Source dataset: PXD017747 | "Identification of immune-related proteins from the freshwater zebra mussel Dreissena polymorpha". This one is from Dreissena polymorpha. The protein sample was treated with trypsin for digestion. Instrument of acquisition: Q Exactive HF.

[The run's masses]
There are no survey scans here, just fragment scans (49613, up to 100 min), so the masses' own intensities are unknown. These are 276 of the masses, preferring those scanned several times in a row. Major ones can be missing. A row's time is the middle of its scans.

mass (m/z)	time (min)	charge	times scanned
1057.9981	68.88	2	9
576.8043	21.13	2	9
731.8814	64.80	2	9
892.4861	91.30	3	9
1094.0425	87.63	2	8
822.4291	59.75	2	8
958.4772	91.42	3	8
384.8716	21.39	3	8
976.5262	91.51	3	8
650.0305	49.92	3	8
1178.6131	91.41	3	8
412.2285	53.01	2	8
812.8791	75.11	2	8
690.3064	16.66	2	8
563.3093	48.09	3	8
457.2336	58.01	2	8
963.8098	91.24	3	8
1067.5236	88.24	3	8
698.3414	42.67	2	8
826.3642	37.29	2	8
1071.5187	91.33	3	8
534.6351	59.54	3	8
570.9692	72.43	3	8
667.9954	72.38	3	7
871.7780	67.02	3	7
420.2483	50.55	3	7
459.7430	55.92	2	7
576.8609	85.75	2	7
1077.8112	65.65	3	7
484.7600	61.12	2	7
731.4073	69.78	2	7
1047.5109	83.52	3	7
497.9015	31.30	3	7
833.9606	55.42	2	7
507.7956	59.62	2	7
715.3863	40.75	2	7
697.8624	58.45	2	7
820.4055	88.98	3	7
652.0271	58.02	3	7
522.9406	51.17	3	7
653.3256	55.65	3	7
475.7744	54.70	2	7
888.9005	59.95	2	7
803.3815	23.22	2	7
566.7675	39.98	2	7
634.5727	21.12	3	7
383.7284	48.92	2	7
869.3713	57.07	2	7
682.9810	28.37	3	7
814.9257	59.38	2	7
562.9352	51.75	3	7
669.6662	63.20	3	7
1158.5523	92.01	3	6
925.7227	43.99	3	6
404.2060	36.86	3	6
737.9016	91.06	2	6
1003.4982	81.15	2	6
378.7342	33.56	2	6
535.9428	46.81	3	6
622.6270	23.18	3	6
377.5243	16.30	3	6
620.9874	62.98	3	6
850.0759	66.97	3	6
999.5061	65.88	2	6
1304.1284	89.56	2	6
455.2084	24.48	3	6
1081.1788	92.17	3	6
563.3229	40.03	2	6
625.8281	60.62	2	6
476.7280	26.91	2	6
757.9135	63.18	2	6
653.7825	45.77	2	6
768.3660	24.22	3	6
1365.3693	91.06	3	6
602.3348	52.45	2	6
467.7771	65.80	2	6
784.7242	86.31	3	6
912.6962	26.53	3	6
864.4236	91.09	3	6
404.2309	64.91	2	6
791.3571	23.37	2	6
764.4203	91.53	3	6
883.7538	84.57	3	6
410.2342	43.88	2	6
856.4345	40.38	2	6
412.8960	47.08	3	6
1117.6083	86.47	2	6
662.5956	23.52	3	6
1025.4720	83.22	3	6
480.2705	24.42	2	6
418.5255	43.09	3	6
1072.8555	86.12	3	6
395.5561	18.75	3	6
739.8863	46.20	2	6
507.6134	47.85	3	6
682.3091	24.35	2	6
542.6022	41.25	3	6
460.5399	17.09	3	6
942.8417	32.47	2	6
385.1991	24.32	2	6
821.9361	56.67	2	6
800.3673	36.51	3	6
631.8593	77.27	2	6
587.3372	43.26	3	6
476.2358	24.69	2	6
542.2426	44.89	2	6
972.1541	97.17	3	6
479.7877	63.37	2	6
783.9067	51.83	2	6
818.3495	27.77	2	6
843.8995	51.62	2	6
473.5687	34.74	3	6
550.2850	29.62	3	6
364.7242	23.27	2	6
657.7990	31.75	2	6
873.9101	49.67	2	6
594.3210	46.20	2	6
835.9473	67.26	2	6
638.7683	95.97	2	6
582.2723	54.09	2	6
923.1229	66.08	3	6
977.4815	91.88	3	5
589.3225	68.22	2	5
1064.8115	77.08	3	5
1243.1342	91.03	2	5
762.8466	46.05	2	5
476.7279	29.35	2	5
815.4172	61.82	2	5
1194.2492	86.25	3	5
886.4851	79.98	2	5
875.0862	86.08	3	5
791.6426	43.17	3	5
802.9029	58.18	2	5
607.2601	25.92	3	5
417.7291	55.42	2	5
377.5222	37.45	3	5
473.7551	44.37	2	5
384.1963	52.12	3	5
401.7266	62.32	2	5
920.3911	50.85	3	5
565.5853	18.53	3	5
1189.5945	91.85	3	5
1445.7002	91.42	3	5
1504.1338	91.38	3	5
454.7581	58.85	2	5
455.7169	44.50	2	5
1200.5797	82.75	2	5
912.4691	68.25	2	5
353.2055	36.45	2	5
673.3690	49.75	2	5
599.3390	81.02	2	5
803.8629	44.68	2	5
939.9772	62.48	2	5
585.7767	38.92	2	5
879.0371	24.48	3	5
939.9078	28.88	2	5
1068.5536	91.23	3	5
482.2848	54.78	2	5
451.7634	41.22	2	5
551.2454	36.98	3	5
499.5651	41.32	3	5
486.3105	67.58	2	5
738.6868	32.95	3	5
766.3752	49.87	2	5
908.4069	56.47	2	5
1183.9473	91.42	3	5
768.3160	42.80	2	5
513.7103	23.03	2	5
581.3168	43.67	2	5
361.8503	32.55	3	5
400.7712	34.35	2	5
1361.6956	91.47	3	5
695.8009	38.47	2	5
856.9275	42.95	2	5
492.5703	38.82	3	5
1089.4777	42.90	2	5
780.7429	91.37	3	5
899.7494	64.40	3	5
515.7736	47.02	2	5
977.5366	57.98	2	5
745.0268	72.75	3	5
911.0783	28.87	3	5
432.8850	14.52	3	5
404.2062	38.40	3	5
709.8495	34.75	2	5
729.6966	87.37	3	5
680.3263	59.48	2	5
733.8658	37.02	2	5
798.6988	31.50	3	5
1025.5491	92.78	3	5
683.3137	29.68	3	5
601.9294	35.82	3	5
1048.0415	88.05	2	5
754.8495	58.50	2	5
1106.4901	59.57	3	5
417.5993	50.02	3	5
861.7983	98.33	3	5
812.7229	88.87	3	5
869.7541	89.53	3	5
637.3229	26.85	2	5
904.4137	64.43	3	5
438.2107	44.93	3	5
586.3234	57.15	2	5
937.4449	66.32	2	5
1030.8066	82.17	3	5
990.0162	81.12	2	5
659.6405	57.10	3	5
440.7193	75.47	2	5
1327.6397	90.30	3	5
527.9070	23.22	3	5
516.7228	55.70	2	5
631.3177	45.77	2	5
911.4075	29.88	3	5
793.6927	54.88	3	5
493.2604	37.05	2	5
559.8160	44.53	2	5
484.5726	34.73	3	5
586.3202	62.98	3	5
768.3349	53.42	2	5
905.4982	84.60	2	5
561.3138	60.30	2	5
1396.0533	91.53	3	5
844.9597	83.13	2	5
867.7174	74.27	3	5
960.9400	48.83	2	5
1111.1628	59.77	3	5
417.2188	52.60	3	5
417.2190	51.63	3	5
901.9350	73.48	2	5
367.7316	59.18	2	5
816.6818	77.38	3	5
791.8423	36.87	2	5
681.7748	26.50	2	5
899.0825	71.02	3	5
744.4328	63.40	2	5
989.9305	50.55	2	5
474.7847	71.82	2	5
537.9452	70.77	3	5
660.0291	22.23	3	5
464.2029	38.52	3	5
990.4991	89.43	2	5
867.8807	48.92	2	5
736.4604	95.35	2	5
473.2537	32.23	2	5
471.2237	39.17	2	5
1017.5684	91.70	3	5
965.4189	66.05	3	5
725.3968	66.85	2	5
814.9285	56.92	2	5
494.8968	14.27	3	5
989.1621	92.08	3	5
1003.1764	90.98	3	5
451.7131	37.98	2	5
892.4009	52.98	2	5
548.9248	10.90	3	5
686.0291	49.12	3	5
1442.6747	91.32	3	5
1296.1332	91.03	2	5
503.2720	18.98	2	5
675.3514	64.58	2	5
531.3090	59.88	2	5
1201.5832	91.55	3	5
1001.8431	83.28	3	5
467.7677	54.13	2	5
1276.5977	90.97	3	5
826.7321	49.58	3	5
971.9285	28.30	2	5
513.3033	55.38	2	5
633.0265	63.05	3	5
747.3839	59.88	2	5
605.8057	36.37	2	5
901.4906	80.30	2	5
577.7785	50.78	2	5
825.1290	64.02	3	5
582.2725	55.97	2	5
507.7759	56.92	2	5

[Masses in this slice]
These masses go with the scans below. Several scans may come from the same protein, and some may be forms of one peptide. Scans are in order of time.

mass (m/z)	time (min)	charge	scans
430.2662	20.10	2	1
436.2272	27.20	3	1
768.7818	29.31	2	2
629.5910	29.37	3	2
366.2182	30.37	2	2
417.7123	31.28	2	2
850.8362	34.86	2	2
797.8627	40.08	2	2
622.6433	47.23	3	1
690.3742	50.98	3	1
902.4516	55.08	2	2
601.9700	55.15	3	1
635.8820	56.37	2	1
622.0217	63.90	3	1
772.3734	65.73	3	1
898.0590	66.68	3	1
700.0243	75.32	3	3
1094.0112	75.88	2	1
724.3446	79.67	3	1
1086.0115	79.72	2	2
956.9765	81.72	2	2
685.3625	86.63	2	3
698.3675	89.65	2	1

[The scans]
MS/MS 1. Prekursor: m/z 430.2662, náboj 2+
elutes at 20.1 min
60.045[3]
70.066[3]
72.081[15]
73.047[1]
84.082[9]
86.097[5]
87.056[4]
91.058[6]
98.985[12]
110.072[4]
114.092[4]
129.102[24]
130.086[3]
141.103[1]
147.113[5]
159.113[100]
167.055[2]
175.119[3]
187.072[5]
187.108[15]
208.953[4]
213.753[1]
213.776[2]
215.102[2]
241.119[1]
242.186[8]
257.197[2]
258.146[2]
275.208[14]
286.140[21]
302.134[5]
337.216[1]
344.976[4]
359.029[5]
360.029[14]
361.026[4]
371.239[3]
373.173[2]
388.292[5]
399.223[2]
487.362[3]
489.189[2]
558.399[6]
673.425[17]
Ions assigned: 147.113 [y1 +K]; 275.208 [y2 +K]; 388.292 [y3 +I]; 487.362 [y4 +V]; 558.399 [y5 +A]; 673.425 [y6 +D]; 337.216 [y6^2]; 187.108 [b2 +SV]; 302.134 [b3 +D]; 373.173 [b4 +A]; 129.102 [y1-18]; 130.086 [y1-17]; 257.197 [y2-18]; 60.045 [a1]; 159.113 [a2]; 187.072 [int. DA]; 215.102 [int. VD]; 242.186 [int. IK]; 286.140 [int. VDA]; 399.223 [int. DAVI]; 72.081 [V immonium]; 84.082 [K-17 immonium]; 86.097 [L/I immonium]
Ranked matches: {"SVDAVIKK": "99%"}
Protein: C3/C5 convertase (DPMN_149684, A0A9D4J5J2)

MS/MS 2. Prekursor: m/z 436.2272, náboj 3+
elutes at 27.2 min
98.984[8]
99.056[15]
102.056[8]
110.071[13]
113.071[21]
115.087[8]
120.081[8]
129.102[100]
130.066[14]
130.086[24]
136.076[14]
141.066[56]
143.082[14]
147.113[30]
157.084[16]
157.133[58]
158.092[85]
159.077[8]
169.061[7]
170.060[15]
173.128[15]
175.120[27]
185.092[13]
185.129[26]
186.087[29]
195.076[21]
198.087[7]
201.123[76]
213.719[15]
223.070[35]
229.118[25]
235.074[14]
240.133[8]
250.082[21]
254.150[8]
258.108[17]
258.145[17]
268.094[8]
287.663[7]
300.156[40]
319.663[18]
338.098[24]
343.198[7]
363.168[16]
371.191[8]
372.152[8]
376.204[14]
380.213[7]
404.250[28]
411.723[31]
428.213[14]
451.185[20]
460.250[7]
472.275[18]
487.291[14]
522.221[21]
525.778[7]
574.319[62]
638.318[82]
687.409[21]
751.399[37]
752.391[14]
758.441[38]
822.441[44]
Ions assigned: 147.113 [y1 +K]; 404.250 [y3 +KE]; 638.318 [y5 +SM[Oxidation]]; 319.663 [y5^2]; 751.399 [y6 +I]; 376.204 [y6^2]; 822.441 [y7 +A]; 411.723 [y7^2]; 525.778 [y9^2 +DI]; 186.087 [b2 +NA]; 372.152 [b4 +AD]; 129.102 [y1-18]; 130.086 [y1-17]; 258.145 [y2-18]; 130.066 [y2-17^2]; 487.291 [y4-64]; 574.319 [y5-64]; 287.663 [y5-64^2]; 687.409 [y6-64]; 758.441 [y7-64]; 169.061 [b2-17]; 158.092 [a2]; 258.108 [int. AAD]; 300.156 [int. ADI]; 363.168 [int. SM[Oxidation]K]; 371.191 [int. AADI]; 102.056 [E immonium]
Ranked matches: {"NAADIAISM[Oxidation]KEK": "99%"}
Protein: C3/C5 convertase (DPMN_149684, A0A9D4J5J2)

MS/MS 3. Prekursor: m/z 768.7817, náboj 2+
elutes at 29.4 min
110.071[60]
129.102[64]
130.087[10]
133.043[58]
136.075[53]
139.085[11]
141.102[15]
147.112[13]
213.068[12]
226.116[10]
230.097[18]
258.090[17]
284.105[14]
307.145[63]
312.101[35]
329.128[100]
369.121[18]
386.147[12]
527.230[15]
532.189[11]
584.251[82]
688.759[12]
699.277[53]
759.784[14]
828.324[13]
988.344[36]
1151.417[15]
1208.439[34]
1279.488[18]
Ions assigned: 147.112 [y1 +K]; 307.145 [y2 +C[Carbamidomethyl]]; 527.230 [y4 +GY]; 584.251 [y5 +G]; 699.277 [y6 +N[Deamidated]]; 828.324 [y7 +E]; 988.344 [y8 +C[Carbamidomethyl]]; 1151.417 [y9 +Y]; 1208.439 [y10 +G]; 1279.488 [y11 +A]; 688.759 [y12^2 +P]; 258.090 [b2 +C[Carbamidomethyl]P]; 329.128 [b3 +A]; 386.147 [b4 +G]; 129.102 [y1-18]; 130.087 [y1-17]; 133.043 [a1]; 230.097 [a2]; 759.784 [parent-18^2]; 136.075 [Y immonium]
Ranked matches: {"C[Carbamidomethyl]PAGYC[Carbamidomethyl]EN[Deamidated]GGYC[Carbamidomethyl]K": "99%"}
Protein: Uncharacterized protein (DPMN_152533, A0A9D4FJQ2)

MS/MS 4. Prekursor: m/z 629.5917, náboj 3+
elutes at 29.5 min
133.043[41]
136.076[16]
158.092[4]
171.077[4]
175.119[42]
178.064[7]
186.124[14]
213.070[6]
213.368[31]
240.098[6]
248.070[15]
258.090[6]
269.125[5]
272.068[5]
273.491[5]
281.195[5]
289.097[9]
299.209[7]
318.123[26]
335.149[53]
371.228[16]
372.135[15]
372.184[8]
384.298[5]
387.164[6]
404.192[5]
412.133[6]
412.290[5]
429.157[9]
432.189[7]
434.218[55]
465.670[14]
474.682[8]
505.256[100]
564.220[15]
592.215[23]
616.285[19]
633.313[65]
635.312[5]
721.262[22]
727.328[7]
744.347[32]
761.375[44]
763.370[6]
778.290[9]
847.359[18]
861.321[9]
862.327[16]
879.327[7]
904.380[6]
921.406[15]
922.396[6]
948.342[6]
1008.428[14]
Ions assigned: 175.119 [y1 +R]; 335.149 [y2 +C[Carbamidomethyl]]; 434.218 [y3 +V]; 505.256 [y4 +A]; 633.313 [y5 +Q]; 761.375 [y6 +Q]; 921.406 [y7 +C[Carbamidomethyl]]; 1008.428 [y8 +S]; 258.090 [b2 +C[Carbamidomethyl]P]; 372.135 [b3 +N]; 429.157 [b4 +G]; 592.215 [b5 +Y]; 721.262 [b6 +E]; 778.290 [b7 +G]; 879.327 [b8 +T]; 158.092 [y1-17]; 318.123 [y2-17]; 616.285 [y5-17]; 744.347 [y6-17]; 904.380 [y7-17]; 412.133 [b4-17]; 861.321 [b8-18]; 948.342 [b9-18]; 133.043 [a1]; 564.220 [a5]; 248.070 [int. SC[Carbamidomethyl]]; 269.125 [int. PNG]; 289.097 [int. C[Carbamidomethyl]Q]; 432.189 [int. PNGY]; 136.076 [Y immonium]
Ranked matches: {"C[Carbamidomethyl]PNGYEGTSC[Carbamidomethyl]QQAVC[Carbamidomethyl]R": "99%"}
Protein: Uncharacterized protein (DPMN_152533, A0A9D4FJQ2)

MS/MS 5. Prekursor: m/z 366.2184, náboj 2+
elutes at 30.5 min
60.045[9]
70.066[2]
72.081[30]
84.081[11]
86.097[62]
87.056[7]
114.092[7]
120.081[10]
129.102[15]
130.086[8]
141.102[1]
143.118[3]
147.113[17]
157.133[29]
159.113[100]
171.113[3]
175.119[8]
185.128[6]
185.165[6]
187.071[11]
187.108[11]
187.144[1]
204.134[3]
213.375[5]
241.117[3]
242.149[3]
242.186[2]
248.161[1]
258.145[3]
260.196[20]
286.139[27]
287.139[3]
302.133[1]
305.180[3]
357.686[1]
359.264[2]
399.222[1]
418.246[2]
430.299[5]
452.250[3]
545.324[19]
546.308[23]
Compared with scan 1, this peptide measures about 128.10 Da lighter. Shared peaks include scan 1's b2, b3 and y1. Shifted by that mass: that scan's y3 to 260.196 (y2 here), y4 to 359.264 (y3 here), y5 to 430.299 (y4 here), y6 to 545.324 (y5 here).
Ions assigned: 147.113 [y1 +K]; 260.196 [y2 +I]; 359.264 [y3 +V]; 430.299 [y4 +A]; 545.324 [y5 +D]; 187.108 [b2 +SV]; 302.133 [b3 +D]; 129.102 [y1-18]; 130.086 [y1-17]; 242.186 [y2-18]; 60.045 [a1]; 159.113 [a2]; 143.118 [int. AV-28]; 171.113 [int. AV]; 187.071 [int. DA]; 286.139 [int. VDA]; 399.222 [int. DAVI]; 72.081 [V immonium]; 84.081 [K-17 immonium]; 86.097 [L/I immonium]
Ranked matches: {"SVDAVIK": "85%", "something else": "15%"}
Protein: C3/C5 convertase (DPMN_149684, A0A9D4J5J2)

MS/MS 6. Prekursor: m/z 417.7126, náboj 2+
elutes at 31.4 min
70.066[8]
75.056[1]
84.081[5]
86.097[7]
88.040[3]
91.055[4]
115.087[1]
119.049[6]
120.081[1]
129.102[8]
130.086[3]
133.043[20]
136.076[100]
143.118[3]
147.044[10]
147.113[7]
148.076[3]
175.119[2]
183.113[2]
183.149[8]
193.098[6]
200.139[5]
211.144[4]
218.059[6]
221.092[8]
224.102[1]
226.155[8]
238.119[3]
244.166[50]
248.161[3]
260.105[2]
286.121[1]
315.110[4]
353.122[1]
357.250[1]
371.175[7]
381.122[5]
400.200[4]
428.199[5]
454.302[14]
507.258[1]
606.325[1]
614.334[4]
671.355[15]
Ions assigned: 147.113 [y1 +K]; 244.166 [y2 +P]; 357.250 [y3 +L]; 454.302 [y4 +P]; 614.334 [y5 +C[Carbamidomethyl]]; 671.355 [y6 +G]; 221.092 [b2 +YG]; 381.122 [b3 +C[Carbamidomethyl]]; 129.102 [y1-18]; 130.086 [y1-17]; 226.155 [y2-18]; 193.098 [a2]; 183.149 [int. PL-28]; 211.144 [int. PL]; 218.059 [int. GC[Carbamidomethyl]]; 315.110 [int. GC[Carbamidomethyl]P]; 371.175 [int. C[Carbamidomethyl]PL]; 428.199 [int. GC[Carbamidomethyl]PL]; 70.066 [P immonium]; 84.081 [K-17 immonium]; 86.097 [L/I immonium]; 133.043 [C(cam) immonium]; 136.076 [Y immonium]
Ranked matches: {"YGC[Carbamidomethyl]PLPK": "99%"}
Protein: C3/C5 convertase (DPMN_149684, A0A9D4J5J2)

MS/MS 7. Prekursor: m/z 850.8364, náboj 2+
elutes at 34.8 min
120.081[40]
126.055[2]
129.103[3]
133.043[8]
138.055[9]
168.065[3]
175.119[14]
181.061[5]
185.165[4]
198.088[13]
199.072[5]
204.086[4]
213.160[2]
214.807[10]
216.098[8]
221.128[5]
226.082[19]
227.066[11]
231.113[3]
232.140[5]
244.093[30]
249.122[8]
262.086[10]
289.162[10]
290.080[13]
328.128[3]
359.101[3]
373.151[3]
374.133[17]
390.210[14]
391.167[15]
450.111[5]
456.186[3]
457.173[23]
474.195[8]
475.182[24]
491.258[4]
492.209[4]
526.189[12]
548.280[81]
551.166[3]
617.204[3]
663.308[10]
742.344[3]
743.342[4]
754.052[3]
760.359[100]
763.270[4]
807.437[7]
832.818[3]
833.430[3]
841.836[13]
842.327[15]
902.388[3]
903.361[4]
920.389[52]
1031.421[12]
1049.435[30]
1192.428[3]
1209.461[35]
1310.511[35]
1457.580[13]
Ions assigned: 175.119 [y1 +R]; 232.140 [y2 +G]; 289.162 [y3 +G]; 390.210 [y4 +T]; 491.258 [y5 +T]; 548.280 [y6 +G]; 663.308 [y7 +D]; 760.359 [y8 +P]; 920.389 [y9 +C[Carbamidomethyl]]; 1049.435 [y10 +E]; 1209.461 [y11 +C[Carbamidomethyl]]; 1310.511 [y12 +T]; 1457.580 [y13 +F]; 244.093 [b2 +QD]; 492.209 [b4 +FT]; 742.344 [y8-18]; 902.388 [y9-18]; 903.361 [y9-17]; 1031.421 [y10-18]; 1192.428 [y11-17]; 226.082 [b2-18]; 227.066 [b2-17]; 373.151 [b3-18]; 374.133 [b3-17]; 474.195 [b4-18]; 475.182 [b4-17]; 763.270 [b6-18]; 216.098 [a2]; 841.836 [parent-18^2]; 842.327 [parent-17^2]; 221.128 [int. FT-28]; 231.113 [int. FT-18]; 249.122 [int. FT]; 262.086 [int. TC[Carbamidomethyl]]; 290.080 [int. C[Carbamidomethyl]E]; 450.111 [int. C[Carbamidomethyl]EC[Carbamidomethyl]]; 120.081 [F immonium]; 133.043 [C(cam) immonium]
Ranked matches: {"QDFTC[Carbamidomethyl]EC[Carbamidomethyl]PDGTTGGR": "99%"}
Protein: Uncharacterized protein (DPMN_152533, A0A9D4FJQ2)

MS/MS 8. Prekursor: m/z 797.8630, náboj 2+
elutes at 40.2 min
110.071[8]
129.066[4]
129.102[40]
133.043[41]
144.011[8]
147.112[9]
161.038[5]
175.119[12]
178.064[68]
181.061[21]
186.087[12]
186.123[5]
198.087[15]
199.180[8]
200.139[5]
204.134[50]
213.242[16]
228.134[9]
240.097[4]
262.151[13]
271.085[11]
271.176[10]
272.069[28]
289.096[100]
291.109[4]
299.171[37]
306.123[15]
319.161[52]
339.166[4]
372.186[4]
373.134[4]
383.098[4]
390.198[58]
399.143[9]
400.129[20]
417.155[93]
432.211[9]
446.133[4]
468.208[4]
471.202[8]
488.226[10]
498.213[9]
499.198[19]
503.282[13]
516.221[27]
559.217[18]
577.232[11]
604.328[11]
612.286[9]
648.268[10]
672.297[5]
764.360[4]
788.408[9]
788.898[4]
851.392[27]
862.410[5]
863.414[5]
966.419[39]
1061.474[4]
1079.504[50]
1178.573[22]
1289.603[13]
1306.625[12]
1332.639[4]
Ions assigned: 147.112 [y1 +K]; 204.134 [y2 +G]; 319.161 [y3 +N[Deamidated]]; 390.198 [y4 +A]; 503.282 [y5 +I]; 604.328 [y6 +T]; 764.360 [y7 +C[Carbamidomethyl]]; 851.392 [y8 +S]; 966.419 [y9 +D]; 1079.504 [y10 +I]; 1178.573 [y11 +V]; 1306.625 [y12 +Q]; 289.096 [b2 +C[Carbamidomethyl]Q]; 417.155 [b3 +Q]; 516.221 [b4 +V]; 129.102 [y1-18]; 186.123 [y2-18]; 372.186 [y4-18]; 1289.603 [y12-17]; 271.085 [b2-18]; 272.069 [b2-17]; 399.143 [b3-18]; 400.129 [b3-17]; 498.213 [b4-18]; 499.198 [b4-17]; 612.286 [b5-17]; 133.043 [a1]; 488.226 [a4]; 200.139 [int. QV-28]; 228.134 [int. QV]
Ranked matches: {"C[Carbamidomethyl]QQVIDSC[Carbamidomethyl]TIAN[Deamidated]GK": "99%"}
Protein: Uncharacterized protein (DPMN_152533, A0A9D4FJQ2)

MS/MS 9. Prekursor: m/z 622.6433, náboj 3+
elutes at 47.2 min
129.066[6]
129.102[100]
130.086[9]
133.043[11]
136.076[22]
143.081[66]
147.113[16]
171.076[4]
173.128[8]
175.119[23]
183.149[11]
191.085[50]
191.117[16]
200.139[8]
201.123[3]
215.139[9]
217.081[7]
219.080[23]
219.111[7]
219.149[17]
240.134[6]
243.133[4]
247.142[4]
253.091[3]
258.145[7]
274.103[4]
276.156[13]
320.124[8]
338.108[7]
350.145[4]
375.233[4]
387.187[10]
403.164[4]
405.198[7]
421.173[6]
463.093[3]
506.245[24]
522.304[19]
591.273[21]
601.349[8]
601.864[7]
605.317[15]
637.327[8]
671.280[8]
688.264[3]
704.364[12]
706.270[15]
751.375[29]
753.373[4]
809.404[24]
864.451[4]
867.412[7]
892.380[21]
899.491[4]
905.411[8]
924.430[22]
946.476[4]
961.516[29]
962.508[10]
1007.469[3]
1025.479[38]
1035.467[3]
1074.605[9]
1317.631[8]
Ions assigned: 175.119 [y1 +R]; 375.233 [y3 +TV]; 522.304 [y4 +F]; 637.327 [y5 +D]; 751.375 [y6 +N]; 864.451 [y7 +L]; 961.516 [y8 +P]; 1317.631 [y12]; 200.139 [b2 +AK]; 905.411 [b9]; 387.187 [b8-17^2]
Ranked matches: {"AKPDHGPSDPLNDFTVR": "99%"}
Protein: non-specific serine/threonine protein kinase (DPMN_097458, A0A9D4LBT6)

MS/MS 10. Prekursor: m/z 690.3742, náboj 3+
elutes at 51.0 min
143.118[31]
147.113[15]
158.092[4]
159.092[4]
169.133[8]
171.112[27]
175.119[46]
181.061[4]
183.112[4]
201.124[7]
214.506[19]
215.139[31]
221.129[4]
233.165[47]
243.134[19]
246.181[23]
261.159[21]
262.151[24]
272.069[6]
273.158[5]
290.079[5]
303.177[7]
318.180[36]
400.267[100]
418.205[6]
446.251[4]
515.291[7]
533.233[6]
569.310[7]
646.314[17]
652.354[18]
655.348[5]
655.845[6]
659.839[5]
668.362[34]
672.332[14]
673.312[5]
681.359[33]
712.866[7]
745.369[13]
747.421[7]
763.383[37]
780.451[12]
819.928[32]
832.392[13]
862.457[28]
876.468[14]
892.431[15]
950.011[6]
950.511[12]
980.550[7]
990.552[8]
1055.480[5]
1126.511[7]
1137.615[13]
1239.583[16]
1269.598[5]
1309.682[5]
Ions assigned: 175.119 [y1 +R]; 400.267 [y3 +PK]; 515.291 [y4 +D]; 652.354 [y5 +H]; 780.451 [y6 +K]; 980.550 [y8 +TV]; 1309.682 [y11 +AEE]; 655.348 [y11^2]; 712.866 [y12^2 +D]; 763.383 [y13^2 +T]; 819.928 [y14^2 +L]; 876.468 [y15^2 +I]; 950.011 [y16^2 +F]; 171.112 [b2 +AV]; 318.180 [b3 +F]; 158.092 [y1-17]; 143.118 [a2]; 183.112 [int. TV-18]; 201.124 [int. TV]; 215.139 [int. LT]; 233.165 [int. FI-28]; 261.159 [int. FI]; 655.845 [y11^2 13C]; 950.511 [y16^2 13C]
Ranked matches: {"AVFILTDAEETVKHDPKR": "99%"}
Protein: C3/C5 convertase (DPMN_149684, A0A9D4J5J2)
Probable second peptide in the scan: EC[Carbamidomethyl]EQWLDDAGR (2+), giving 290.079 [b2]; 303.177 [y3]; 418.205 [y4]; 533.233 [y5]; 646.314 [y6]; 832.392 [y7]

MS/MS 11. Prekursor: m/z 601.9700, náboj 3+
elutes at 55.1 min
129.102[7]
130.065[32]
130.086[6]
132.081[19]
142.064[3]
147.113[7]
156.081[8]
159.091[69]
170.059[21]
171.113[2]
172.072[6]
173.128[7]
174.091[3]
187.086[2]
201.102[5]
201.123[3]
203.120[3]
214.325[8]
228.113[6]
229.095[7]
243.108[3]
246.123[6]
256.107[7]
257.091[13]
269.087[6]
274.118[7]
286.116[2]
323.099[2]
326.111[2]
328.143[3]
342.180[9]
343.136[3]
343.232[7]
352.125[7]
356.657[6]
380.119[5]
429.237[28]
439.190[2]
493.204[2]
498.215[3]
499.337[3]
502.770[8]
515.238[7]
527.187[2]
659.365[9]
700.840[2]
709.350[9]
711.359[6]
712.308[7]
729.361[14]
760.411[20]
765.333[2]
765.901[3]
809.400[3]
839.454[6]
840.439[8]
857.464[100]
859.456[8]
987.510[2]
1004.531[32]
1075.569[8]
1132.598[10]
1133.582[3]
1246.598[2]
Ions assigned: 147.113 [y1 +K]; 343.232 [y3 +PV]; 499.337 [y4 +R]; 659.365 [y5 +C[Carbamidomethyl]]; 760.411 [y6 +T]; 857.464 [y7 +P]; 429.237 [y7^2]; 1004.531 [y8 +F]; 502.770 [y8^2]; 1075.569 [y9 +A]; 1132.598 [y10 +G]; 709.350 [y13^2 +GNN]; 765.901 [y14^2 +L]; 274.118 [b2 +WS]; 129.102 [y1-18]; 130.086 [y1-17]; 839.454 [y7-18]; 840.439 [y7-17]; 987.510 [y8-17]; 700.840 [y13-17^2]; 256.107 [b2-18]; 712.308 [b7-17]; 246.123 [a2]; 171.113 [int. LG]; 172.072 [int. GN]; 173.128 [int. SL-28]; 201.123 [int. SL]; 229.095 [int. NN]; 243.108 [int. NGA]; 286.116 [int. GNN]; 343.136 [int. GNNG]; 515.238 [int. PTC[Carbamidomethyl]R]; 711.359 [int. PTC[Carbamidomethyl]RPV]; 159.091 [W immonium]
Ranked matches: {"WSLGNNGAFPTC[Carbamidomethyl]RPVK": "99%"}
Protein: Uncharacterized protein (DPMN_152533, A0A9D4FJQ2)

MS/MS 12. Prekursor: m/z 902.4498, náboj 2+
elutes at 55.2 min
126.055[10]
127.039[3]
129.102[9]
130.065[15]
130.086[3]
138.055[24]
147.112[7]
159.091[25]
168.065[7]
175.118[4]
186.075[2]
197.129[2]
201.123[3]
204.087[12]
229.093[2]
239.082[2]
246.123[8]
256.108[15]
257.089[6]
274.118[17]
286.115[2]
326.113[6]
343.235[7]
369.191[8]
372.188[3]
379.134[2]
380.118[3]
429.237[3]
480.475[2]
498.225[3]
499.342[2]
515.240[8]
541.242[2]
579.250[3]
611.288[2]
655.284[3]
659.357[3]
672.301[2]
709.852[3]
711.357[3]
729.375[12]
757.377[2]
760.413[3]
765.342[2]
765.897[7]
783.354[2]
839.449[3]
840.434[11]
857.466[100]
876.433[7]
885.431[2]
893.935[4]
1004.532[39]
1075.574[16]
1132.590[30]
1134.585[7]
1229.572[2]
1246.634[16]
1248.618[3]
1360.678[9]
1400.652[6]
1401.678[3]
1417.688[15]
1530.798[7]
Same neutral mass as scan 11, at another charge and at about the same time. Recurring here: that scan's y4, y5, y6, y7, y8, y9, y10 and y14^2.
Ions assigned: 147.112 [y1 +K]; 343.235 [y3 +PV]; 499.342 [y4 +R]; 659.357 [y5 +C[Carbamidomethyl]]; 760.413 [y6 +T]; 857.466 [y7 +P]; 1004.532 [y8 +F]; 1075.574 [y9 +A]; 1132.590 [y10 +G]; 1246.634 [y11 +N]; 1360.678 [y12 +N]; 1417.688 [y13 +G]; 1530.798 [y14 +L]; 765.897 [y14^2]; 274.118 [b2 +WS]; 672.301 [b6]; 129.102 [y1-18]; 130.086 [y1-17]; 839.449 [y7-18]; 840.434 [y7-17]; 757.377 [y14-17^2]; 256.108 [b2-18]; 369.191 [b3-18]; 541.242 [b5-17]; 655.284 [b6-17]; 246.123 [a2]; 893.935 [parent-17^2]; 197.129 [int. PV]; 201.123 [int. SL]; 229.093 [int. NN]; 286.115 [int. GNN]; 372.188 [int. SLGN]; 515.240 [int. PTC[Carbamidomethyl]R]; 711.357 [int. PTC[Carbamidomethyl]RPV]; 159.091 [W immonium]
Ranked matches: {"WSLGNNGAFPTC[Carbamidomethyl]RPVK": "99%"}
Protein: Uncharacterized protein (DPMN_152533, A0A9D4FJQ2)

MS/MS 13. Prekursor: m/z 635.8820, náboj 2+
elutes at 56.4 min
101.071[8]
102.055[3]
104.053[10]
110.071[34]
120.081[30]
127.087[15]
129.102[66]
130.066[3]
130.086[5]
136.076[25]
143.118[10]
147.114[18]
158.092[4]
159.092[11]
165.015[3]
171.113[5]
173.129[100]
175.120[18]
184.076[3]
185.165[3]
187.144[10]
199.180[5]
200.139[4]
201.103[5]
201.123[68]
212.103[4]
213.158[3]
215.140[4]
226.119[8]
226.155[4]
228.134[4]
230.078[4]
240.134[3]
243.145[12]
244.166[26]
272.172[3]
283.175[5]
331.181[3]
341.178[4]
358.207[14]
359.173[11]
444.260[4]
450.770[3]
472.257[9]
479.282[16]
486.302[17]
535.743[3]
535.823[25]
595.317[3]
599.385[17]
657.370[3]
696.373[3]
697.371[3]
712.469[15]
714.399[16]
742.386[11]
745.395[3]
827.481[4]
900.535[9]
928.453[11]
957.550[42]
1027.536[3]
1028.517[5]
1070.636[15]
Ions assigned: 147.114 [y1 +K]; 244.166 [y2 +P]; 358.207 [y3 +N]; 486.302 [y4 +K]; 599.385 [y5 +I]; 712.469 [y6 +L]; 900.535 [y8 +GM]; 450.770 [y8^2]; 957.550 [y9 +G]; 479.282 [y9^2]; 1070.636 [y10 +L]; 535.823 [y10^2]; 201.123 [b2 +SL]; 129.102 [y1-18]; 130.086 [y1-17]; 226.155 [y2-18]; 341.178 [y3-17]; 173.129 [a2]; 143.118 [int. LG-28]; 171.113 [int. LG]; 212.103 [int. NP]; 228.134 [int. LGG]; 243.145 [int. KN]; 359.173 [int. LGGM]; 104.053 [M immonium]
Ranked matches: {"SLLGGMLIKNPK": "99%"}
Protein: non-specific serine/threonine protein kinase (DPMN_097458, A0A9D4LBT6)

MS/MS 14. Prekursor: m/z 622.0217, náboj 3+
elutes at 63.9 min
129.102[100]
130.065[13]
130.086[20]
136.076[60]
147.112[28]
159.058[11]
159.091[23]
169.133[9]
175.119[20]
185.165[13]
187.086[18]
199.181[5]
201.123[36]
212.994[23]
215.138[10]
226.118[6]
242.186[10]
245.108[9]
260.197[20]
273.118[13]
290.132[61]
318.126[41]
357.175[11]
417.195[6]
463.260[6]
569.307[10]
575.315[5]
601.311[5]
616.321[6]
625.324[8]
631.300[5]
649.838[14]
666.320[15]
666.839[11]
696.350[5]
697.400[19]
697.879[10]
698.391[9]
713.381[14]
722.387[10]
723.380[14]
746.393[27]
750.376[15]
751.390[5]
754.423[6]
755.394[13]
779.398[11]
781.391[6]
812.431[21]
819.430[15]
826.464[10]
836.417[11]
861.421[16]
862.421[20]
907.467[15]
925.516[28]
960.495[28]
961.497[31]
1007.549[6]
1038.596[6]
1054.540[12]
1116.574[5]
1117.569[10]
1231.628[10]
Ions assigned: 147.112 [y1 +K]; 260.197 [y2 +I]; 569.307 [y5 +DGH]; 697.400 [y6 +K]; 812.431 [y7 +D]; 925.516 [y8 +L]; 463.260 [y8^2]; 1038.596 [y9 +L]; 697.879 [y12^2 +ENL]; 754.423 [y13^2 +L]; 713.381 [b6]; 826.464 [b7 +L]; 129.102 [y1-18]; 130.086 [y1-17]; 242.186 [y2-18]; 696.350 [b6-17]; 201.123 [a2]; 357.175 [int. LEN]
Ranked matches: {"DLKLENLLLDKDGHIK": "99%"}
Protein: non-specific serine/threonine protein kinase (DPMN_097458, A0A9D4LBT6)

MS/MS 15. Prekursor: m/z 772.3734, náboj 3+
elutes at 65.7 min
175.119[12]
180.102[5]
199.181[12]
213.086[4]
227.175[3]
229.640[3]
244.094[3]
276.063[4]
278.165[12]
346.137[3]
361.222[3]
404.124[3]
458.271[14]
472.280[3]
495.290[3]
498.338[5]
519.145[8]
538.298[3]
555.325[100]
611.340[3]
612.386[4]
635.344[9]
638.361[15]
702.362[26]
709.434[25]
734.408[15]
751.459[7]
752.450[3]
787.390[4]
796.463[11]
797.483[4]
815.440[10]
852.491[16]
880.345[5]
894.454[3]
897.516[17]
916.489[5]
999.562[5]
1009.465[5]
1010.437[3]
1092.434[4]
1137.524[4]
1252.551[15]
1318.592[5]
Ions assigned: 175.119 [y1 +R]; 361.222 [y3 +VS]; 458.271 [y4 +P]; 229.640 [y4^2]; 555.325 [y5 +P]; 278.165 [y5^2]; 702.362 [y6 +M[Oxidation]]; 815.440 [y7 +L]; 916.489 [y8 +T]; 472.280 [b4]; 635.344 [b5 +Y]; 734.408 [b6 +V]; 1009.465 [b8 +C[Carbamidomethyl]D]; 1137.524 [b9 +Q]; 1252.551 [b10 +D]; 538.298 [y5-17]; 638.361 [y6-64]; 852.491 [y8-64]; 999.562 [y9-64]; 244.094 [int. DQ]; 276.063 [int. C[Carbamidomethyl]D]; 404.124 [int. C[Carbamidomethyl]DQ]
Ranked matches: {"KTLEYVC[Carbamidomethyl]DQDFTLM[Oxidation]PPVSR": "99%"}
Protein: C3/C5 convertase (DPMN_149684, A0A9D4J5J2)

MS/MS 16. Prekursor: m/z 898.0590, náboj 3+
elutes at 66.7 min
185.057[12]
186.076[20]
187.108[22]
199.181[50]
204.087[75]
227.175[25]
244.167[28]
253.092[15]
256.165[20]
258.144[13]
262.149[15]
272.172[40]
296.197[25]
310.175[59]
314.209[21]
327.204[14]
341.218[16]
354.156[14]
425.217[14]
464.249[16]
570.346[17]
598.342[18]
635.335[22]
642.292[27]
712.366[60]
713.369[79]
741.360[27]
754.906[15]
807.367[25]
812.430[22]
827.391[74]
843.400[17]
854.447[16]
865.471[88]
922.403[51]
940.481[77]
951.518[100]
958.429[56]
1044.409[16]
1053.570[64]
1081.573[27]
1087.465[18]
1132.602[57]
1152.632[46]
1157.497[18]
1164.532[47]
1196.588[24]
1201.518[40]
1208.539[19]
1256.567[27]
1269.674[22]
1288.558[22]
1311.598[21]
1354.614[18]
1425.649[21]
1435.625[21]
Ions assigned: 262.149 [y2 +SR]; 425.217 [y3 +Y]; 712.366 [y6 +SSL]; 827.391 [y7 +D]; 958.429 [y8 +M]; 1087.465 [y9 +E]; 1201.518 [y10 +N]; 1288.558 [y11 +S]; 1435.625 [y12 +F]; 187.108 [b2 +SV]; 1044.409 [b9]; 1157.497 [b10 +L]; 1256.567 [b11 +V]; 296.197 [int. TLV-18]; 314.209 [int. TLV]; 713.369 [y6 13C]
Ranked matches: {"SVEC[Carbamidomethyl]DTNHTLVFSNEMDSSLYSR as its M+1 isotope": "99%"}
Protein: Uncharacterized protein (DPMN_152533, A0A9D4FJQ2)

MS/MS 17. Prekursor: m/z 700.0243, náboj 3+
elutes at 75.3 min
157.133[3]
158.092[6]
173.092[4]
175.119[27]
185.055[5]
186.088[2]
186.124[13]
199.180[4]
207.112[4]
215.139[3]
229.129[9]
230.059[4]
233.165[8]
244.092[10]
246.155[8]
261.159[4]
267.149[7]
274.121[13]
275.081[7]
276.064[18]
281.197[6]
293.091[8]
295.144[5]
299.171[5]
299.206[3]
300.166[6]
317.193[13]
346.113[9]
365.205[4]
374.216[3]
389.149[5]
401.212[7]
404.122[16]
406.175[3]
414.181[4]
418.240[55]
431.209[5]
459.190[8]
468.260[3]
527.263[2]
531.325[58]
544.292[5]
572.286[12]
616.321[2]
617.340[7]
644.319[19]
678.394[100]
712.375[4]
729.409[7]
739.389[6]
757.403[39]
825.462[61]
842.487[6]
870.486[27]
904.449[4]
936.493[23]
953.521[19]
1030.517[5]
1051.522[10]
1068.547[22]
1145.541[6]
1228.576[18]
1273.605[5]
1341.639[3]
Ions assigned: 175.119 [y1 +R]; 246.155 [y2 +A]; 317.193 [y3 +A]; 418.240 [y4 +T]; 531.325 [y5 +I]; 678.394 [y6 +F]; 825.462 [y7 +F]; 953.521 [y8 +Q]; 1068.547 [y9 +D]; 1228.576 [y10 +C[Carbamidomethyl]]; 186.124 [b2 +GK]; 299.206 [b3 +L]; 644.319 [b7]; 757.403 [b8 +L]; 870.486 [b9 +L]; 1030.517 [b10 +C[Carbamidomethyl]]; 1145.541 [b11 +D]; 1273.605 [b12 +Q]; 158.092 [y1-17]; 229.129 [y2-17]; 300.166 [y3-17]; 401.212 [y4-17]; 936.493 [y8-17]; 468.260 [y8-18^2]; 1051.522 [y9-17]; 281.197 [b3-18]; 739.389 [b8-18]; 616.321 [a7]; 729.409 [a8]; 842.487 [a9]; 173.092 [int. TA]; 186.088 [int. GGA]; 215.139 [int. IT]; 233.165 [int. FI-28]; 244.092 [int. DQ]; 261.159 [int. FI]; 267.149 [int. FF-28]; 274.121 [int. LC[Carbamidomethyl]]; 275.081 [int. C[Carbamidomethyl]GG]; 276.064 [int. C[Carbamidomethyl]D]; 295.144 [int. FF]; 299.171 [int. GGAL]; 389.149 [int. LC[Carbamidomethyl]D]; 404.122 [int. C[Carbamidomethyl]DQ]
Ranked matches: {"GKLC[Carbamidomethyl]GGALLC[Carbamidomethyl]DQFFITAAR": "99%"}
Protein: C3/C5 convertase (DPMN_149684, A0A9D4J5J2)

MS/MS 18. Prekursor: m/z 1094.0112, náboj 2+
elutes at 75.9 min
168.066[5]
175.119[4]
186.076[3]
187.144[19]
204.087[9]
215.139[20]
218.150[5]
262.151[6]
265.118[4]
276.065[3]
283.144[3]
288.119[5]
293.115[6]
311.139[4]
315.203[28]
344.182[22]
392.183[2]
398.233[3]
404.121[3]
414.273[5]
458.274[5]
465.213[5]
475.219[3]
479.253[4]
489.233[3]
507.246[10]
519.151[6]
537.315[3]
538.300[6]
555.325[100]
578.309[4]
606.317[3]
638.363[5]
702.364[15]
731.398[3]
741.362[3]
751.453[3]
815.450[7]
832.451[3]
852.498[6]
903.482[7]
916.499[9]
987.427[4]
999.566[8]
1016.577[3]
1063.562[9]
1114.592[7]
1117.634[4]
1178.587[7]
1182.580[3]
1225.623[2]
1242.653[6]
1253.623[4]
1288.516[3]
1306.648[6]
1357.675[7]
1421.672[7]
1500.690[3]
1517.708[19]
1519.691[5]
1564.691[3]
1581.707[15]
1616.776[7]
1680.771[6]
Against scan 15, this peptide measures about 128.09 Da lighter. The peaks in common include scan 15's y1, y4, y5, y6, y7 and y8. Moved by the same mass: that scan's b4 to 344.182 (b3 here), b5 to 507.246 (b4 here), b6 to 606.317 (b5 here).
Ions assigned: 175.119 [y1 +R]; 262.151 [y2 +S]; 458.274 [y4 +PV]; 555.325 [y5 +P]; 702.364 [y6 +M[Oxidation]]; 815.450 [y7 +L]; 916.499 [y8 +T]; 1063.562 [y9 +F]; 1178.587 [y10 +D]; 1306.648 [y11 +Q]; 1421.672 [y12 +D]; 1581.707 [y13 +C[Carbamidomethyl]]; 1680.771 [y14 +V]; 215.139 [b2 +TL]; 344.182 [b3 +E]; 507.246 [b4 +Y]; 606.317 [b5 +V]; 537.315 [y5-18]; 538.300 [y5-17]; 638.363 [y6-64]; 751.453 [y7-64]; 852.498 [y8-64]; 999.566 [y9-64]; 1114.592 [y10-64]; 1242.653 [y11-64]; 1357.675 [y12-64]; 1517.708 [y13-64]; 1564.691 [y13-17]; 1616.776 [y14-64]; 489.233 [b4-18]; 187.144 [a2]; 479.253 [a4]; 265.118 [int. EY-28]; 276.065 [int. C[Carbamidomethyl]D]; 293.115 [int. EY]; 392.183 [int. EYV]; 404.121 [int. C[Carbamidomethyl]DQ]; 519.151 [int. C[Carbamidomethyl]DQD]
Ranked matches: {"TLEYVC[Carbamidomethyl]DQDFTLM[Oxidation]PPVSR": "99%"}
Protein: C3/C5 convertase (DPMN_149684, A0A9D4J5J2)

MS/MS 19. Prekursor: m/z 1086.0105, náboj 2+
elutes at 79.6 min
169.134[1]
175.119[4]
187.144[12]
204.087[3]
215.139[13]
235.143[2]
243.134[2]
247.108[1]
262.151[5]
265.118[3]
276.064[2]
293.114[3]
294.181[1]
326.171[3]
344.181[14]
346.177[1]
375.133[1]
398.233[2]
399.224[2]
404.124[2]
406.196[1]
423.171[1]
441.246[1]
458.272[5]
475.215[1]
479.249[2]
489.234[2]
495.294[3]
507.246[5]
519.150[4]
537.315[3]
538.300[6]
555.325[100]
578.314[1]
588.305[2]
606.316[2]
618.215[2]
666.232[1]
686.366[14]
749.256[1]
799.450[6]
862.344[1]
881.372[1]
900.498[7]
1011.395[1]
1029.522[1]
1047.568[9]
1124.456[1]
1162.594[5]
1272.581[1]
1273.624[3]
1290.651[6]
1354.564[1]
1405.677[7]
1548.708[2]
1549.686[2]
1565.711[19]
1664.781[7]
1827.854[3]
Compared with scan 18, this peptide measures about 16.00 Da lighter. Shared peaks include that scan's b2, b3, b4, b5, y1, y2, y4 and y5. Shifted by that mass: scan 18's y6 to 686.366, y7 to 799.450, y8 to 900.498, y9 to 1047.568, y10 to 1162.594.
Ions assigned: 175.119 [y1 +R]; 262.151 [y2 +S]; 458.272 [y4 +PV]; 555.325 [y5 +P]; 686.366 [y6 +M]; 799.450 [y7 +L]; 900.498 [y8 +T]; 1047.568 [y9 +F]; 1162.594 [y10 +D]; 1290.651 [y11 +Q]; 1405.677 [y12 +D]; 1565.711 [y13 +C[Carbamidomethyl]]; 1664.781 [y14 +V]; 1827.854 [y15 +Y]; 215.139 [b2 +TL]; 344.181 [b3 +E]; 507.246 [b4 +Y]; 606.316 [b5 +V]; 881.372 [b7 +C[Carbamidomethyl]D]; 1124.456 [b9 +QD]; 441.246 [y4-17]; 537.315 [y5-18]; 538.300 [y5-17]; 1273.624 [y11-17]; 326.171 [b3-18]; 489.234 [b4-18]; 588.305 [b5-18]; 1354.564 [b11-18]; 187.144 [a2]; 479.249 [a4]; 243.134 [int. LE]; 265.118 [int. EY-28]; 276.064 [int. C[Carbamidomethyl]D]; 293.114 [int. EY]; 294.181 [int. PPV]; 346.177 [int. TLM]; 375.133 [int. VC[Carbamidomethyl]D]; 404.124 [int. C[Carbamidomethyl]DQ]; 406.196 [int. LEY]; 423.171 [int. YVC[Carbamidomethyl]]; 519.150 [int. C[Carbamidomethyl]DQD]
Ranked matches: {"TLEYVC[Carbamidomethyl]DQDFTLMPPVSR": "99%"}
Protein: C3/C5 convertase (DPMN_149684, A0A9D4J5J2)

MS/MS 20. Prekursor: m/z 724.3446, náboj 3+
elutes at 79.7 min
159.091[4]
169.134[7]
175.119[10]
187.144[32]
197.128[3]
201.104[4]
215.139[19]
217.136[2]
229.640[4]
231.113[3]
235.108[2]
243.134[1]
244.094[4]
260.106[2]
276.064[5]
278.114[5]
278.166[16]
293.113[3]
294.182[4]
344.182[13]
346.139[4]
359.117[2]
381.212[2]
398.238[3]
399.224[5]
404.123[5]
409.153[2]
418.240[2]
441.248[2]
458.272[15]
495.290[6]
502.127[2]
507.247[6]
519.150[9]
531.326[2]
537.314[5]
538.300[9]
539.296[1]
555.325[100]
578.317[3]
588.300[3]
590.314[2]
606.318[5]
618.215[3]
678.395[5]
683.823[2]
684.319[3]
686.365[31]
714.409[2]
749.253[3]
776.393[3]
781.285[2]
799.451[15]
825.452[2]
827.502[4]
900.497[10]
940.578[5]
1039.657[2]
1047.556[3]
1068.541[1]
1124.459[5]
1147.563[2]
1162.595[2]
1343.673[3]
The same neutral mass as scan 19, in a different charge state and at about the same time. The peaks in common include that scan's y1, y4, y5, y6, y7, y8, y9 and y10.
Ions assigned: 175.119 [y1 +R]; 458.272 [y4 +PVS]; 229.640 [y4^2]; 555.325 [y5 +P]; 278.166 [y5^2]; 686.365 [y6 +M]; 799.451 [y7 +L]; 900.497 [y8 +T]; 1047.556 [y9 +F]; 1162.595 [y10 +D]; 215.139 [b2 +TL]; 344.182 [b3 +E]; 507.247 [b4 +Y]; 606.318 [b5 +V]; 1124.459 [b9]; 441.248 [y4-17]; 537.314 [y5-18]; 538.300 [y5-17]; 197.128 [b2-18]; 588.300 [b5-18]; 187.144 [a2]; 578.317 [a5]; 243.134 [int. LE]; 244.094 [int. DQ]; 260.106 [int. VC[Carbamidomethyl]]; 276.064 [int. C[Carbamidomethyl]D]; 293.113 [int. EY]; 294.182 [int. PPV]; 359.117 [int. DQD]; 381.212 [int. PPVS]; 404.123 [int. C[Carbamidomethyl]DQ]; 519.150 [int. C[Carbamidomethyl]DQD]
Ranked matches: {"TLEYVC[Carbamidomethyl]DQDFTLMPPVSR": "99%"}
Protein: C3/C5 convertase (DPMN_149684, A0A9D4J5J2)

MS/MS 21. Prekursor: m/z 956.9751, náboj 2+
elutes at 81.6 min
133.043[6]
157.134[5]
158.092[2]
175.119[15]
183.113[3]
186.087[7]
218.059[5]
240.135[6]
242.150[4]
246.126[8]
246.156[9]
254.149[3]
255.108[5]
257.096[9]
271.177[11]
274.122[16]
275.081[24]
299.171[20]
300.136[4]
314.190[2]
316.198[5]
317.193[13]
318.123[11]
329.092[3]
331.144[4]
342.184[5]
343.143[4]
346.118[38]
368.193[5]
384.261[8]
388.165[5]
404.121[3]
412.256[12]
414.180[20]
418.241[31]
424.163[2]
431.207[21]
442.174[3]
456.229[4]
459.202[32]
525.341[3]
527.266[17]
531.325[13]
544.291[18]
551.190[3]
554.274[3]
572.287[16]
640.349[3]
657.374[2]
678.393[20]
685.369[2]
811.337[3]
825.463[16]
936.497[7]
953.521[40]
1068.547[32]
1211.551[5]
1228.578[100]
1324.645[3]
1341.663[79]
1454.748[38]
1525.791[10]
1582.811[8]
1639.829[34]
Relative to scan 17, this peptide measures about 185.12 Da lighter. The peaks in common include scan 17's y3, y4, y5, y6, y7, y8, y9 and y10. Shifted by that mass: scan 17's b7 to 459.202 (b5 here), b8 to 572.287 (b6 here), b9 to 685.369 (b7 here).
Ions assigned: 175.119 [y1 +R]; 246.156 [y2 +A]; 317.193 [y3 +A]; 418.241 [y4 +T]; 531.325 [y5 +I]; 678.393 [y6 +F]; 825.463 [y7 +F]; 953.521 [y8 +Q]; 1068.547 [y9 +D]; 1228.578 [y10 +C[Carbamidomethyl]]; 1341.663 [y11 +L]; 1454.748 [y12 +L]; 1525.791 [y13 +A]; 1582.811 [y14 +G]; 1639.829 [y15 +G]; 274.122 [b2 +LC[Carbamidomethyl]]; 331.144 [b3 +G]; 388.165 [b4 +G]; 459.202 [b5 +A]; 572.287 [b6 +L]; 685.369 [b7 +L]; 158.092 [y1-17]; 936.497 [y8-17]; 1211.551 [y10-17]; 1324.645 [y11-17]; 554.274 [b6-18]; 246.126 [a2]; 431.207 [a5]; 544.291 [a6]; 657.374 [a7]; 186.087 [int. GGA]; 218.059 [int. C[Carbamidomethyl]G]; 242.150 [int. GAL]; 275.081 [int. C[Carbamidomethyl]GG]; 299.171 [int. GGAL]; 346.118 [int. C[Carbamidomethyl]GGA]; 404.121 [int. C[Carbamidomethyl]DQ]; 551.190 [int. C[Carbamidomethyl]DQF]; 133.043 [C(cam) immonium]
Ranked matches: {"LC[Carbamidomethyl]GGALLC[Carbamidomethyl]DQFFITAAR": "99%"}
Protein: C3/C5 convertase (DPMN_149684, A0A9D4J5J2)

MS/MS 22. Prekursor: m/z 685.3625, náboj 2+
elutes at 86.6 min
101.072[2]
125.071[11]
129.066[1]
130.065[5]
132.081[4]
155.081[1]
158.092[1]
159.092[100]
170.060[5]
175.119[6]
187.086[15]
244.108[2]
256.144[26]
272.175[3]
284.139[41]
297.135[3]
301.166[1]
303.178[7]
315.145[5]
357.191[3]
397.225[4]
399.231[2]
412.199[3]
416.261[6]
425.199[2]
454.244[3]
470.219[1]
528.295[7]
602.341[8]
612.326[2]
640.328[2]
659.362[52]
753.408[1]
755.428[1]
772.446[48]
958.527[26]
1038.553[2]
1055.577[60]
Ions assigned: 175.119 [y1 +R]; 303.178 [y3 +GA]; 416.261 [y4 +I]; 602.341 [y5 +W]; 659.362 [y6 +G]; 772.446 [y7 +I]; 958.527 [y8 +W]; 1055.577 [y9 +P]; 528.295 [y9^2]; 129.066 [b2 +GA]; 315.145 [b3 +W]; 412.199 [b4 +P]; 158.092 [y1-17]; 399.231 [y4-17]; 755.428 [y7-17]; 1038.553 [y9-17]; 297.135 [b3-18]; 101.072 [a2]; 244.108 [int. GW]; 256.144 [int. WP-28]; 284.139 [int. WP]; 357.191 [int. WIG]; 397.225 [int. PWI]; 454.244 [int. PWIG]; 470.219 [int. WPW]; 640.328 [int. PWIGW]; 753.408 [int. PWIGWI]; 159.092 [W immonium]
Ranked matches: {"GAWPWIGWIGAR": "99%"}
Protein: C3/C5 convertase (DPMN_149684, A0A9D4J5J2)

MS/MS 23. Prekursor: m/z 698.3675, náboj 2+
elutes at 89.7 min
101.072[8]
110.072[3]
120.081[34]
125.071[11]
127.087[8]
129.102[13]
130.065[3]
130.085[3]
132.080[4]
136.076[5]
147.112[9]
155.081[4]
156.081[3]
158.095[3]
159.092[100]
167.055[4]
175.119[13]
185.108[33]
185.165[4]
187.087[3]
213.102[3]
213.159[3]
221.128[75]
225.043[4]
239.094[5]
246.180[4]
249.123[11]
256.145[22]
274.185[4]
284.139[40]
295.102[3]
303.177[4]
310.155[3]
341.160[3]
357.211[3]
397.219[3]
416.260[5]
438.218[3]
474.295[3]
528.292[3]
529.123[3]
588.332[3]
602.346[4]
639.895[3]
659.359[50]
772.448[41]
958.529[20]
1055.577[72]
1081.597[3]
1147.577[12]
Against scan 22, the neutral mass is about 26.01 Da heavier. Recurring here: scan 22's y3, y4, y5, y6, y7, y8, y9 and y9^2. Moved by the same mass: scan 22's b2 to 155.081, b3 to 341.160, b4 to 438.218.
Ions assigned: 175.119 [y1 +R]; 303.177 [y3 +GA]; 416.260 [y4 +I]; 602.346 [y5 +W]; 659.359 [y6 +G]; 772.448 [y7 +I]; 958.529 [y8 +W]; 1055.577 [y9 +P]; 528.292 [y9^2]; 155.081 [b2 +[Delta:H(2)C(2)]-GA]; 341.160 [b3 +W]; 438.218 [b4 +P]; 158.095 [y1-17]; 127.087 [a2]; 256.145 [int. WP-28]; 284.139 [int. WP]; 159.092 [W immonium]
Ranked matches: {"[Delta:H(2)C(2)]-GAWPWIGWIGAR": "80%", "something else": "20%"}
Protein: C3/C5 convertase (DPMN_149684, A0A9D4J5J2), if the peptide is right

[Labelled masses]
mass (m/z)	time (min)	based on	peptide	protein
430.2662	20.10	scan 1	SVDAVIKK	C3/C5 convertase (A0A9D4J5J2)
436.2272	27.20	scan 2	NAADIAISM[Oxidation]KEK	C3/C5 convertase (A0A9D4J5J2)
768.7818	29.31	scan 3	C[Carbamidomethyl]PAGYC[Carbamidomethyl]EN[Deamidated]GGYC[Carbamidomethyl]K	Uncharacterized protein (A0A9D4FJQ2)
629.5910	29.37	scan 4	C[Carbamidomethyl]PNGYEGTSC[Carbamidomethyl]QQAVC[Carbamidomethyl]R	Uncharacterized protein (A0A9D4FJQ2)
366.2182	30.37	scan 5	SVDAVIK	C3/C5 convertase (A0A9D4J5J2)
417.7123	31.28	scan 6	YGC[Carbamidomethyl]PLPK	C3/C5 convertase (A0A9D4J5J2)
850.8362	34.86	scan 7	QDFTC[Carbamidomethyl]EC[Carbamidomethyl]PDGTTGGR	Uncharacterized protein (A0A9D4FJQ2)
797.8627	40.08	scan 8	C[Carbamidomethyl]QQVIDSC[Carbamidomethyl]TIAN[Deamidated]GK	Uncharacterized protein (A0A9D4FJQ2)
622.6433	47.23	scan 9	AKPDHGPSDPLNDFTVR	non-specific serine/threonine protein kinase (A0A9D4LBT6)
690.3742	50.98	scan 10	AVFILTDAEETVKHDPKR	C3/C5 convertase (A0A9D4J5J2)
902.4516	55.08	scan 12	WSLGNNGAFPTC[Carbamidomethyl]RPVK	Uncharacterized protein (A0A9D4FJQ2)
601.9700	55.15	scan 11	WSLGNNGAFPTC[Carbamidomethyl]RPVK	Uncharacterized protein (A0A9D4FJQ2)
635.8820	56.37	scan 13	SLLGGMLIKNPK	non-specific serine/threonine protein kinase (A0A9D4LBT6)
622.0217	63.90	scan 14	DLKLENLLLDKDGHIK	non-specific serine/threonine protein kinase (A0A9D4LBT6)
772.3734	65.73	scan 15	KTLEYVC[Carbamidomethyl]DQDFTLM[Oxidation]PPVSR	C3/C5 convertase (A0A9D4J5J2)
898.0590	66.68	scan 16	SVEC[Carbamidomethyl]DTNHTLVFSNEMDSSLYSR as its M+1 isotope	Uncharacterized protein (A0A9D4FJQ2)
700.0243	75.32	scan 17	GKLC[Carbamidomethyl]GGALLC[Carbamidomethyl]DQFFITAAR	C3/C5 convertase (A0A9D4J5J2)
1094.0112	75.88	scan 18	TLEYVC[Carbamidomethyl]DQDFTLM[Oxidation]PPVSR	C3/C5 convertase (A0A9D4J5J2)
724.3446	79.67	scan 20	TLEYVC[Carbamidomethyl]DQDFTLMPPVSR	C3/C5 convertase (A0A9D4J5J2)
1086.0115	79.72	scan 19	TLEYVC[Carbamidomethyl]DQDFTLMPPVSR	C3/C5 convertase (A0A9D4J5J2)
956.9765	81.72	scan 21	LC[Carbamidomethyl]GGALLC[Carbamidomethyl]DQFFITAAR	C3/C5 convertase (A0A9D4J5J2)
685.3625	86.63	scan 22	GAWPWIGWIGAR	C3/C5 convertase (A0A9D4J5J2)
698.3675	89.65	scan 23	[Delta:H(2)C(2)]-GAWPWIGWIGAR (uncertain)	C3/C5 convertase (A0A9D4J5J2), if the peptide is right

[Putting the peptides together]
- Scans 1, 2, 5, 6, 10, 15, 17, 18, 19, 20, 21 and 22: 10 peptides of C3/C5 convertase (DPMN_149684, A0A9D4J5J2). These scans cover residues 24-30, 44-62, 150-161, 256-263, 306-323 and 407-437 of its 741 residues. Scan 23 may belong here too.
- Scans 3, 4, 7, 8, 11, 12 and 16: 6 peptides of Uncharacterized protein (DPMN_152533, A0A9D4FJQ2). These scans cover residues 653-668, 694-707, 714-736 and 834-877 of its 898 residues.
- Scans 9, 13 and 14: 3 peptides of non-specific serine/threonine protein kinase (DPMN_097458, A0A9D4LBT6). These scans cover residues 43-59, 260-275 and 364-375 of its 486 residues.